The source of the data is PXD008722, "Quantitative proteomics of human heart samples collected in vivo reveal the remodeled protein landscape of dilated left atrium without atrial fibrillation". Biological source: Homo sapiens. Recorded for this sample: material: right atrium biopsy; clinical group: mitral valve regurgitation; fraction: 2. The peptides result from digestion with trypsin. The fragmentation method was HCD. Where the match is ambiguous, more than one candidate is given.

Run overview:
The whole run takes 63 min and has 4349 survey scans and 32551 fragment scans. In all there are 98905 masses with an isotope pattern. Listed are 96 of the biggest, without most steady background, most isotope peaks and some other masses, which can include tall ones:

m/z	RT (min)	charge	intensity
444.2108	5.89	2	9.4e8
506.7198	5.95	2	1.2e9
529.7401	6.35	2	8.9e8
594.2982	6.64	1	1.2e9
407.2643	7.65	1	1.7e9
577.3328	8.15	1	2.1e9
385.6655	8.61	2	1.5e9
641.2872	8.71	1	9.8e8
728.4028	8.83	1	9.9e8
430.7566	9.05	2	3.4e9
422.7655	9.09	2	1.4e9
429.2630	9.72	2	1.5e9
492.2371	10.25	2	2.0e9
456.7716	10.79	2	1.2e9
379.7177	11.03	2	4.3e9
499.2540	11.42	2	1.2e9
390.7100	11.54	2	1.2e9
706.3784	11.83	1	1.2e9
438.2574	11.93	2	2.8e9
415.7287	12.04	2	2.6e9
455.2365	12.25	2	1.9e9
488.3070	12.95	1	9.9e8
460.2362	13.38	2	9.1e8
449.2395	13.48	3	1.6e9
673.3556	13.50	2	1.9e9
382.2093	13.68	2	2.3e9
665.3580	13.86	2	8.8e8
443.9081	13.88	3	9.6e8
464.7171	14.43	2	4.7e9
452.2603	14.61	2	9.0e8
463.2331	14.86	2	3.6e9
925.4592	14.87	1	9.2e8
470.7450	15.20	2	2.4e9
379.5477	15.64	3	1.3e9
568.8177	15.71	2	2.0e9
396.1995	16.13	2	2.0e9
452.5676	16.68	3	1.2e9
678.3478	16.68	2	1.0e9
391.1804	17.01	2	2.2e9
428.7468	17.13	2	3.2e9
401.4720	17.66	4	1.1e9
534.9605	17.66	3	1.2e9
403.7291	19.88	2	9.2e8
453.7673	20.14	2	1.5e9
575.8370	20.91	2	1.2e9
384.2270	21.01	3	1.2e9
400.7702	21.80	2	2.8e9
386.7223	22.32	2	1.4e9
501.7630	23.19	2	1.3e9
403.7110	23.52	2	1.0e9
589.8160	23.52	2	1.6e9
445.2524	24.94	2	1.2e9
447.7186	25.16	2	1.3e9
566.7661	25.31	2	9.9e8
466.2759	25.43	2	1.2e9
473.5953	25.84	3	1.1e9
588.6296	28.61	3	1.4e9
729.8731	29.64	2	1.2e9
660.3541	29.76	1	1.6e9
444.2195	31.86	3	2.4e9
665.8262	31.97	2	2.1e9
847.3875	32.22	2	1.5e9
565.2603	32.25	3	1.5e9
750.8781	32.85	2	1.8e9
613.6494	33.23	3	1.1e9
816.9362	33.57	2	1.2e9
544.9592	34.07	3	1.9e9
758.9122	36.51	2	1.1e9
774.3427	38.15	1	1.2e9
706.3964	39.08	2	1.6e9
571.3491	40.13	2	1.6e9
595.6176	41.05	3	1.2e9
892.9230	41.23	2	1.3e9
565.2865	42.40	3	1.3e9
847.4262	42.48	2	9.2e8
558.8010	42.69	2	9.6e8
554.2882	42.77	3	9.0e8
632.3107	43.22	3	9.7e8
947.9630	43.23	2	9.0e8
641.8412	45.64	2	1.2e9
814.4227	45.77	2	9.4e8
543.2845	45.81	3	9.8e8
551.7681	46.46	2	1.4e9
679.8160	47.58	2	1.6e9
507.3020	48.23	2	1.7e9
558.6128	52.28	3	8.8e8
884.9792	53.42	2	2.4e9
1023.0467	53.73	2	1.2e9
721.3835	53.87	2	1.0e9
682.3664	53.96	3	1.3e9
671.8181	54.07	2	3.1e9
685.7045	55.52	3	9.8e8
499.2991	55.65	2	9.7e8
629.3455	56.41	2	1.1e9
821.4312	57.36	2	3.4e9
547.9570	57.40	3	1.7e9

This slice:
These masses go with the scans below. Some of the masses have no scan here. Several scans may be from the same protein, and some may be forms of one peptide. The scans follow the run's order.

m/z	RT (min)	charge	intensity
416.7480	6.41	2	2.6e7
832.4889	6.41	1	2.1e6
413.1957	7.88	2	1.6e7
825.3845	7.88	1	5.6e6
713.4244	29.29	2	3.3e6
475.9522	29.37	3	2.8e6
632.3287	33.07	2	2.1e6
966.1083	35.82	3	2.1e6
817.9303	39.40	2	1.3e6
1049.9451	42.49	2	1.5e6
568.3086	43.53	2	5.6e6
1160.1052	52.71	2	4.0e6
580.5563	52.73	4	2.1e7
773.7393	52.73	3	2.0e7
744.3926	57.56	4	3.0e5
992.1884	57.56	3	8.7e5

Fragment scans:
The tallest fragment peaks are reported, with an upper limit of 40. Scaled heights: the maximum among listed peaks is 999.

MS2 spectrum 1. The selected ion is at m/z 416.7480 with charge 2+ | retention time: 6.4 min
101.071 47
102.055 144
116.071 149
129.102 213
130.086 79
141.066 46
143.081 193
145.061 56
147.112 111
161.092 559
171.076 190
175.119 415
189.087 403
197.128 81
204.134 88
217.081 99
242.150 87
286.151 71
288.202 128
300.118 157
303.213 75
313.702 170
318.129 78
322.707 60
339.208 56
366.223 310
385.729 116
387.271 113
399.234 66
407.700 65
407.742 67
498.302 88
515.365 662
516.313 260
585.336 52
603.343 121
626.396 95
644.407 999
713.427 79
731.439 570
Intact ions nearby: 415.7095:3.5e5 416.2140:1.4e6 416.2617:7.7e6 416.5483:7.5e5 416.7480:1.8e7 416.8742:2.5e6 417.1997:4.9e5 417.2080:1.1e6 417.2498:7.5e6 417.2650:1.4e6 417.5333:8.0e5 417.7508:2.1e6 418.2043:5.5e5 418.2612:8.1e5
Peak labels:
147.112  y(1)+
303.213  y(2)+
515.365  y(4)+
644.407  y(5)+
322.707  y(5)++
731.439  y(6)+
366.223  y(6)++
189.087  b(2)+
318.129  b(3)+
129.102  y(1)-H2O+
130.086  y(1)-NH3+
626.396  y(5)-H2O+
313.702  y(5)-H2O++
713.427  y(6)-H2O+
171.076  b(2)-H2O+
300.118  b(3)-H2O+
161.092  a(2)+
407.742  prec-H2O++
217.081  internal SE
498.302  internal EVLR
102.055  imm. E
Proposed sequence: TSEVLRK 99%
From: Mitochondrial import inner membrane translocase subunit TIM44 (TIMM44, O43615)

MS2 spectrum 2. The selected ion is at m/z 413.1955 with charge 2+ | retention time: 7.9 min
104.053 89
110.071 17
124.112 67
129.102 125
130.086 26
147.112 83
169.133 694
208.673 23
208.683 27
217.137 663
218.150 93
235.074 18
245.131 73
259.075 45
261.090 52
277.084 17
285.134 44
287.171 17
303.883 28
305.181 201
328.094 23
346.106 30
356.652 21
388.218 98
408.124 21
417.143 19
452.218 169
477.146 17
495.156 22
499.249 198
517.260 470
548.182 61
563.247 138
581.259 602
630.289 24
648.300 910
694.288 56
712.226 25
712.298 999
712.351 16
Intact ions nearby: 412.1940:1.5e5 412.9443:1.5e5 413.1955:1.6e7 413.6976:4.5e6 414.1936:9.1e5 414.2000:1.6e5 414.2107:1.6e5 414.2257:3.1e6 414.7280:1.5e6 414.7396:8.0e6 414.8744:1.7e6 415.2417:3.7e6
Peak labels:
147.112  y(1)+
218.150  y(2)+
305.181  y(3)+
452.218  y(4)+
581.259  y(5)+
712.298  y(6)+
356.652  y(6)++
245.131  b(2)+
129.102  y(1)-H2O+
130.086  y(1)-NH3+
287.171  y(3)-H2O+
388.218  y(4)-CH4SO+
517.260  y(5)-CH4SO+
563.247  y(5)-H2O+
648.300  y(6)-CH4SO+
694.288  y(6)-H2O+
217.137  a(2)+
235.074  internal M(+15.99)S
259.075  internal EM(+15.99)-H2O
261.090  internal ME
277.084  internal EM(+15.99)
408.124  internal MEM(+15.99)
495.156  internal MEM(+15.99)S
104.053  imm. M
Proposed sequence: IMEM(+15.99)SAK 99%
From: 4-trimethylaminobutyraldehyde dehydrogenase (ALDH9A1, P49189)

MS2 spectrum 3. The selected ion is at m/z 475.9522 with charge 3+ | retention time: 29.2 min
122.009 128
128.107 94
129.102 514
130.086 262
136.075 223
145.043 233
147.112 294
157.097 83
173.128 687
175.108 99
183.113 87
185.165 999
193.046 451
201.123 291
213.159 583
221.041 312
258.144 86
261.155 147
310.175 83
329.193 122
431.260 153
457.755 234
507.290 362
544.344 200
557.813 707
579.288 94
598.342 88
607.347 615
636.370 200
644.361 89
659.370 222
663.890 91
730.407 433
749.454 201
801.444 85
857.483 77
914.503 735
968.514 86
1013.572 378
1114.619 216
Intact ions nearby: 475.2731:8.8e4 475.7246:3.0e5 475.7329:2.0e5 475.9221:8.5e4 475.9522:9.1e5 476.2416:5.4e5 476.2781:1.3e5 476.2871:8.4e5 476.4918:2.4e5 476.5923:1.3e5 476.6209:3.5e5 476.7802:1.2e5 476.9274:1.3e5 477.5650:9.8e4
Peak labels:
147.112  y(1)+
644.361  y(6)+
857.483  y(8)+
914.503  y(9)+
457.755  y(9)++
1013.572  y(10)+
507.290  y(10)++
1114.619  y(11)+
557.813  y(11)++
607.347  y(12)++
663.890  y(13)++
213.159  b(2)+
129.102  y(1)-H2O+
130.086  y(1)-NH3+
258.144  y(2)-H2O+
598.342  y(12)-H2O++
185.165  a(2)+
157.097  internal VG
173.128  internal VT-CO
183.113  internal VT-H2O
201.123  internal VT
Proposed sequence: VLVTVGGRPGLTEK 99%
From: Kelch-like protein 31 (KLHL31, Q9H511)

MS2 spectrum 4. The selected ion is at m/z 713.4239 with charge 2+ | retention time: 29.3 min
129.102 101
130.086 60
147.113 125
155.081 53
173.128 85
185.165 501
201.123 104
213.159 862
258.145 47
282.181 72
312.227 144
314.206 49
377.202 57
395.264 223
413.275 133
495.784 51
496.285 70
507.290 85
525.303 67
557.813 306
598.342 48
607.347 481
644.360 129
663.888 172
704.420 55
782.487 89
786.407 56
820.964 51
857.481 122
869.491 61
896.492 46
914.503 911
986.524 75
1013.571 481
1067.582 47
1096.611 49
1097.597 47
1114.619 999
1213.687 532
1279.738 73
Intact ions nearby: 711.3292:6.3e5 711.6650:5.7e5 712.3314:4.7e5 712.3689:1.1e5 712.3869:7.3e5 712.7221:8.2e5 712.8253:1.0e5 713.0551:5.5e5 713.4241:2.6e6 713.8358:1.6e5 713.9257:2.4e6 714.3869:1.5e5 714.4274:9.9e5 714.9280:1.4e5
Same neutral mass as scan 3, in a different charge state and at about the same time. Shared peaks include that scan's y(8)+, y(9)+, y(10)+, y(10)++, y(11)+, y(11)++, y(12)++ and y(13)++.
Peak labels:
147.113  y(1)+
377.202  y(3)+
644.360  y(6)+
857.481  y(8)+
914.503  y(9)+
1013.571  y(10)+
507.290  y(10)++
1114.619  y(11)+
557.813  y(11)++
1213.687  y(12)+
607.347  y(12)++
663.888  y(13)++
213.159  b(2)+
312.227  b(3)+
413.275  b(4)+
782.487  b(8)+
1279.738  b(13)+
129.102  y(1)-H2O+
130.086  y(1)-NH3+
258.145  y(2)-H2O+
896.492  y(9)-H2O+
1096.611  y(11)-H2O+
1097.597  y(11)-NH3+
598.342  y(12)-H2O++
395.264  b(4)-H2O+
185.165  a(2)+
704.420  prec-H2O++
155.081  internal PG
173.128  internal VT-CO
201.123  internal VT
314.206  internal LVT
Proposed sequence: VLVTVGGRPGLTEK 99%
From: Kelch-like protein 31 (KLHL31, Q9H511)

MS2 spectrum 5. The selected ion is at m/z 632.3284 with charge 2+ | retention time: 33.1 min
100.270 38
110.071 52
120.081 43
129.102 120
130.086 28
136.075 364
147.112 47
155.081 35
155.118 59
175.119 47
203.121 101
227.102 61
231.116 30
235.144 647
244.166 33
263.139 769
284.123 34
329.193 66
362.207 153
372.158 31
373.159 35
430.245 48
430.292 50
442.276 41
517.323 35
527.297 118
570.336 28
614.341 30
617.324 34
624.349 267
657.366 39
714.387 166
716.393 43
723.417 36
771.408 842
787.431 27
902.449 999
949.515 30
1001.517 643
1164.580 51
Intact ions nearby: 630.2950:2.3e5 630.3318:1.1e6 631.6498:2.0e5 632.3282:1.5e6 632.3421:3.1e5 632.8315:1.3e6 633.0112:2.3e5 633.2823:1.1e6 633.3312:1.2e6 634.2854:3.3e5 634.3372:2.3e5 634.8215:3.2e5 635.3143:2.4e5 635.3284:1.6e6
Peak labels:
175.119  y(1)+
329.193  y(3)+
442.276  y(4)+
570.336  y(5)+
657.366  y(6)+
714.387  y(7)+
771.408  y(8)+
902.449  y(9)+
1001.517  y(10)+
1164.580  y(11)+
263.139  b(2)+
362.207  b(3)+
235.144  a(2)+
155.081  internal GP
203.121  internal VM-CO
231.116  internal VM
136.075  imm. Y
Proposed sequence: VYVMGGSQLGPR 99%
From: Kelch-like protein 31 (KLHL31, Q9H511)

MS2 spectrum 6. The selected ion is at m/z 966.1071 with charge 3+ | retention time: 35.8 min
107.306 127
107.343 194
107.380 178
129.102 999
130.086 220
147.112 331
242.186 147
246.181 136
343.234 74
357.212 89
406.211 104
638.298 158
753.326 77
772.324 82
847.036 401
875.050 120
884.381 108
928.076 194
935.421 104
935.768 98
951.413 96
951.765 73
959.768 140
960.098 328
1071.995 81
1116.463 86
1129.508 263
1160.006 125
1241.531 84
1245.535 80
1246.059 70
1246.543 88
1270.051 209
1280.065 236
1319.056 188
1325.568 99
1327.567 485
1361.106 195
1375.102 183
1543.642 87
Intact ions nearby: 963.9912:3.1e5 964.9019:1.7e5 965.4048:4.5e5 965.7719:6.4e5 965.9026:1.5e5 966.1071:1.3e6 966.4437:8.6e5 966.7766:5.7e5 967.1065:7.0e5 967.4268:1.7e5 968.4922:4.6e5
Peak labels:
147.112  y(1)+
246.181  y(2)+
406.211  y(3)+
638.298  y(5)+
753.326  y(6)+
1160.006  y(18)++
1241.531  y(19)++
1270.051  y(20)++
847.036  y(20)+++
1327.567  y(21)++
928.076  y(22)+++
242.186  b(2)+
357.212  b(3)+
1071.995  b(17)++
1129.508  b(18)++
1325.568  b(21)++
1375.102  b(22)++
129.102  y(1)-H2O+
130.086  y(1)-NH3+
1319.056  y(21)-NH3++
959.768  prec-H2O+++
960.098  prec-NH3+++
Proposed sequence: LKDGYYMRPC(+57.02)VLTNC(+57.02)RDDMTC(+57.02)VK selected as M+1 90%
From: 4-trimethylaminobutyraldehyde dehydrogenase (ALDH9A1, P49189)

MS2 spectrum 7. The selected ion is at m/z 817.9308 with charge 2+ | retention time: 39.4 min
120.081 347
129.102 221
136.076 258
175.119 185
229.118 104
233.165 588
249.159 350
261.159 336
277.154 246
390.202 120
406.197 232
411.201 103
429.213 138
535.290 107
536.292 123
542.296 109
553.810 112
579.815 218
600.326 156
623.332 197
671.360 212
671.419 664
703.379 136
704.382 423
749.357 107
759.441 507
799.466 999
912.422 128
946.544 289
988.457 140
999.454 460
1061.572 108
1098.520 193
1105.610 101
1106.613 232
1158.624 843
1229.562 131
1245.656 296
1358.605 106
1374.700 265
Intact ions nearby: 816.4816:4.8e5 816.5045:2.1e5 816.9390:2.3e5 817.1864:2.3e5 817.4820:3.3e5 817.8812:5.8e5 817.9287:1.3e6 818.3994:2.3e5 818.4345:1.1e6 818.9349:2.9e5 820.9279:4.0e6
Peak labels:
175.119  y(1)+
671.419  y(6)+
946.544  y(8)+
1061.572  y(9)+
1158.624  y(10)+
579.815  y(10)++
1245.656  y(11)+
623.332  y(11)++
1374.700  y(12)+
261.159  b(2)+
390.202  b(3)+
233.165  a(2)+
120.081  imm. F
Proposed sequence: FLESPDFQPSIAKR 99%
From: Serine/threonine-protein phosphatase 2A 56 kDa regulatory subunit alpha isoform (PPP2R5A, Q15172)
Apparently also in the isolation window: LYEMVSYC(+57.02)QNISK [z=2] - b(2)+ 277.154, b(3)+ 406.197, y(6)+ 749.357, y(7)+ 912.422, y(8)+ 999.454, y(9)+ 1098.520, y(10)+ 1229.562, y(11)+ 1358.605

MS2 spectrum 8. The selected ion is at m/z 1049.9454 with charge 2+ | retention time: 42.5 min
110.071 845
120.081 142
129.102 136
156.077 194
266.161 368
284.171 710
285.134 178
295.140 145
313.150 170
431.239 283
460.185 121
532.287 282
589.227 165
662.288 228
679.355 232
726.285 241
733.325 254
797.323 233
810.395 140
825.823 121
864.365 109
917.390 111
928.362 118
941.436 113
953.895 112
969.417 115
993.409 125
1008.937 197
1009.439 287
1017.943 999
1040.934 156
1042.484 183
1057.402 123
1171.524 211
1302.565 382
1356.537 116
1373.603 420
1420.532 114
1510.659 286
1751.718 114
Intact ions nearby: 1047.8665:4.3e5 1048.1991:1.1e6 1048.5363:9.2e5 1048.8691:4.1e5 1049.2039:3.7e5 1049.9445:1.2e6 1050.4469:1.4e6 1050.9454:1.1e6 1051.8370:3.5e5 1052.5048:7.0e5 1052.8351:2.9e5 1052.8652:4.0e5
Peak labels:
284.171  y(2)+
431.239  y(3)+
532.287  y(4)+
679.355  y(5)+
810.395  y(6)+
941.436  y(7)+
1042.484  y(8)+
1171.524  y(9)+
1302.565  y(10)+
1373.603  y(11)+
1510.659  y(12)+
313.150  b(3)+
460.185  b(4)+
589.227  b(5)+
726.285  b(6)+
797.323  b(7)+
928.362  b(8)+
1057.402  b(9)+
1420.532  b(12)+
129.102  y(1)-H2O+
266.161  y(2)-H2O+
295.140  b(3)-H2O+
662.288  b(6)-CH4SO+
733.325  b(7)-CH4SO+
864.365  b(8)-CH4SO+
993.409  b(9)-CH4SO+
1356.537  b(12)-CH4SO+
825.823  b(14)-H2O++
1751.718  b(15)-CH4SO+
1017.943  prec-CH4SO++
1040.934  prec-H2O++
285.134  internal FH
110.071  imm. H
120.081  imm. F
Proposed sequence: PSQM(+15.99)EHAMETMMFTFHK 99%
From: Protein S100-A10 (S100A10, P60903)

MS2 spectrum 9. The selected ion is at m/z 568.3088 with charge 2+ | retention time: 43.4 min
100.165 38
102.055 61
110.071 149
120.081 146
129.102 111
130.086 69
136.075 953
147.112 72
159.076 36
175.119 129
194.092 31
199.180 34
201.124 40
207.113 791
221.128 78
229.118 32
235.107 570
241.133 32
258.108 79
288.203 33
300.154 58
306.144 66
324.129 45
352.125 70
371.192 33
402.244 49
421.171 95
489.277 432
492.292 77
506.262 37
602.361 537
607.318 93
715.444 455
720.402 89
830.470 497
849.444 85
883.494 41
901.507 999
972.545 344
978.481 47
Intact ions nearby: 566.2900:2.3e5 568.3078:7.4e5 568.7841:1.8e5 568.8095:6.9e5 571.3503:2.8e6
Peak labels:
175.119  y(1)+
288.203  y(2)+
402.244  y(3)+
489.277  y(4)+
602.361  y(5)+
715.444  y(6)+
830.470  y(7)+
901.507  y(8)+
972.545  y(9)+
235.107  b(2)+
306.144  b(3)+
421.171  b(4)+
883.494  y(8)-H2O+
207.113  a(2)+
201.124  internal LS
229.118  internal DL
258.108  internal AAD
300.154  internal ADL
371.192  internal AADL
136.075  imm. Y
Proposed sequence: YAADLLSNIR 99%
From: Kelch-like protein 31 (KLHL31, Q9H511)

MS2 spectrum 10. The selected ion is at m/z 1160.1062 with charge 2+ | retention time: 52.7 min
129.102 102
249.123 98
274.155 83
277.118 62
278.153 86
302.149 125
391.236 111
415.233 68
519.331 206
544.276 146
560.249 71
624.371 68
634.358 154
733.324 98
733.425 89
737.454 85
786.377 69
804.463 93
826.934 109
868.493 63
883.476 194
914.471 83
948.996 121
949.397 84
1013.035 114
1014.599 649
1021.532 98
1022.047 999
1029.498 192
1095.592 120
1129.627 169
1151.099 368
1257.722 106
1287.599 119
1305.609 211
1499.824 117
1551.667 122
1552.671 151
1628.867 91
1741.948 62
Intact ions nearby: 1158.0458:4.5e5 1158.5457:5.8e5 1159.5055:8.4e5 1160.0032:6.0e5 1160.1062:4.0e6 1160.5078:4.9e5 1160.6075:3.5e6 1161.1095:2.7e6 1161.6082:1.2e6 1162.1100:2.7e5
Peak labels:
278.153  y(2)+
391.236  y(3)+
519.331  y(4)+
634.358  y(5)+
733.425  y(6)+
804.463  y(7)+
1014.599  y(9)+
1129.627  y(10)+
1257.722  y(11)+
1499.824  y(13)+
1628.867  y(14)+
1741.948  y(15)+
1022.047  y(18)++
1095.592  y(19)++
277.118  b(2)+
1305.609  b(11)+
1021.532  b(18)++
129.102  y(1)-H2O+
560.249  b(5)-H2O+
1287.599  b(11)-H2O+
249.123  a(2)+
1151.099  prec-H2O++
302.149  internal FPG
415.233  internal PGFL
544.276  internal PGFLE
624.371  internal PLAVDK
Proposed sequence: EFPGFLENQKDPLAVDKIMK 99%
From: Protein S100-A10 (S100A10, P60903)

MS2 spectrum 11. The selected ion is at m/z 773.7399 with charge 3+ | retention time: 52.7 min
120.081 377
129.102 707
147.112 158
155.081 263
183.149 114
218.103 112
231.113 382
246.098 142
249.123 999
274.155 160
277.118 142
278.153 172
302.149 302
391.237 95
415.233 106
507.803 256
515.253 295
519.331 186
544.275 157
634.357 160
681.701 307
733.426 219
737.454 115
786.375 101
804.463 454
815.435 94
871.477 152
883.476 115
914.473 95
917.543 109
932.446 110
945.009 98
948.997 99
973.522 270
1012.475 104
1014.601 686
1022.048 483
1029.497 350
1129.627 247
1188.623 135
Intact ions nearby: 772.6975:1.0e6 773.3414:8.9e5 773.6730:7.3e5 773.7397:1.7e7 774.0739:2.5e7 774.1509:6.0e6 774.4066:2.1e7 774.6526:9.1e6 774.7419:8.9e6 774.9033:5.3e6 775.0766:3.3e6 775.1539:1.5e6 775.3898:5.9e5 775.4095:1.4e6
Same neutral mass as scan 10, in a different charge state and at about the same time. The peaks in common include that scan's y(3)+, y(4)+, y(5)+, y(6)+, y(7)+, y(9)+, y(10)+ and y(18)++.
Peak labels:
147.112  y(1)+
278.153  y(2)+
391.237  y(3)+
519.331  y(4)+
634.357  y(5)+
733.426  y(6)+
804.463  y(7)+
917.543  y(8)+
1014.601  y(9)+
507.803  y(9)++
1129.627  y(10)+
871.477  y(15)++
945.009  y(16)++
973.522  y(17)++
1022.048  y(18)++
681.701  y(18)+++
277.118  b(2)+
129.102  y(1)-H2O+
249.123  a(2)+
155.081  internal PG
302.149  internal FPG
415.233  internal PGFL
544.275  internal PGFLE
120.081  imm. F
Proposed sequence: EFPGFLENQKDPLAVDKIMK 99%
From: Protein S100-A10 (S100A10, P60903)

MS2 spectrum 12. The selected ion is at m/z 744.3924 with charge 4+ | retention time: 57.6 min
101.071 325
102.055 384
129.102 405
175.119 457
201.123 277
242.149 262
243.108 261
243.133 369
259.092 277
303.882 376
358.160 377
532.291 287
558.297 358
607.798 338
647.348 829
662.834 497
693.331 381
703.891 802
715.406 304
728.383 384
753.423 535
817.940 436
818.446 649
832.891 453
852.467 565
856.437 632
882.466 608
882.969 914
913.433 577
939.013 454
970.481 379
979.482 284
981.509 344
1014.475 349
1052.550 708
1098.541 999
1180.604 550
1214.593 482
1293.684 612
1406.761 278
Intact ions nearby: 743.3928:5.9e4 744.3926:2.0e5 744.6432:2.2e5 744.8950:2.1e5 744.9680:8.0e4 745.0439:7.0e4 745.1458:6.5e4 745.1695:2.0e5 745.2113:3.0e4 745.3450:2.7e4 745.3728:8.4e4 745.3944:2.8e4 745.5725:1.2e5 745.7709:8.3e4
Peak labels:
175.119  y(1)+
715.406  y(6)+
852.467  y(7)+
981.509  y(8)+
1052.550  y(9)+
1180.604  y(10)+
1293.684  y(11)+
647.348  y(11)++
1406.761  y(12)+
703.891  y(12)++
753.423  y(13)++
817.940  y(14)++
882.466  y(15)++
939.013  y(16)++
728.383  b(6)+
856.437  b(7)+
970.481  b(9)+
1098.541  b(10)+
242.149  internal LQ
243.108  internal QGG
243.133  internal LE
259.092  internal EE
358.160  internal LED
101.071  imm. Q
102.055  imm. E
818.446  y(14)++ isotope
882.969  y(15)++ isotope
Proposed sequence: KLEDQ(+0.98)LQGGQLEEVILQAEHELNLAR 85%; alternatively KLEDQLQ(+0.98)GGQLEEVILQAEHELNLAR 5%
From: NADH dehydrogenase [ubiquinone] 1 alpha subcomplex subunit 5 (NDUFA5, Q16718)

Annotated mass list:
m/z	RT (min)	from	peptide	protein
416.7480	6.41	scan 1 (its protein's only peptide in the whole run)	TSEVLRK	TIMM44 (rests on one peptide)
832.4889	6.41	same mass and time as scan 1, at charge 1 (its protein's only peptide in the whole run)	TSEVLRK	TIMM44 (rests on one peptide)
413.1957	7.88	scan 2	IMEM(+15.99)SAK	ALDH9A1
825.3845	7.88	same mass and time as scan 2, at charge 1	IMEM(+15.99)SAK	ALDH9A1
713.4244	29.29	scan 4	VLVTVGGRPGLTEK	KLHL31
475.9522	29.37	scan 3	VLVTVGGRPGLTEK	KLHL31
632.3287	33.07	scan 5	VYVMGGSQLGPR	KLHL31
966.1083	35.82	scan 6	LKDGYYMRPC(+57.02)VLTNC(+57.02)RDDMTC(+57.02)VK selected as M+1	ALDH9A1
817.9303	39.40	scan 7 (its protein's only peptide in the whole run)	FLESPDFQPSIAKR	PPP2R5A (rests on one peptide)
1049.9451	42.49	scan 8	PSQM(+15.99)EHAMETMMFTFHK	S100A10
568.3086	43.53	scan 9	YAADLLSNIR	KLHL31
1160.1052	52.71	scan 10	EFPGFLENQKDPLAVDKIMK	S100A10
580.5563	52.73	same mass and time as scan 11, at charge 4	EFPGFLENQKDPLAVDKIMK	S100A10
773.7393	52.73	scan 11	EFPGFLENQKDPLAVDKIMK	S100A10
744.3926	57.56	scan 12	KLEDQ(+0.98)LQGGQLEEVILQAEHELNLAR (site uncertain)	NDUFA5
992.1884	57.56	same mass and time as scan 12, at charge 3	KLEDQ(+0.98)LQGGQLEEVILQAEHELNLAR (site uncertain)	NDUFA5

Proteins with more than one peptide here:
- Scans 2 and 6: 2 peptides of 4-trimethylaminobutyraldehyde dehydrogenase (ALDH9A1, P49189). These scans cover residues 240-246 and 367-389 of its 494 residues.
- Scans 3, 4, 5 and 9: 3 peptides of Kelch-like protein 31 (KLHL31, Q9H511). These scans cover residues 250-259, 317-330 and 515-526 of its 634 residues.
- Scans 8, 10 and 11: 2 peptides of Protein S100-A10 (S100A10, P60903). These scans cover residues 2-18 and 38-57 of its 97 residues.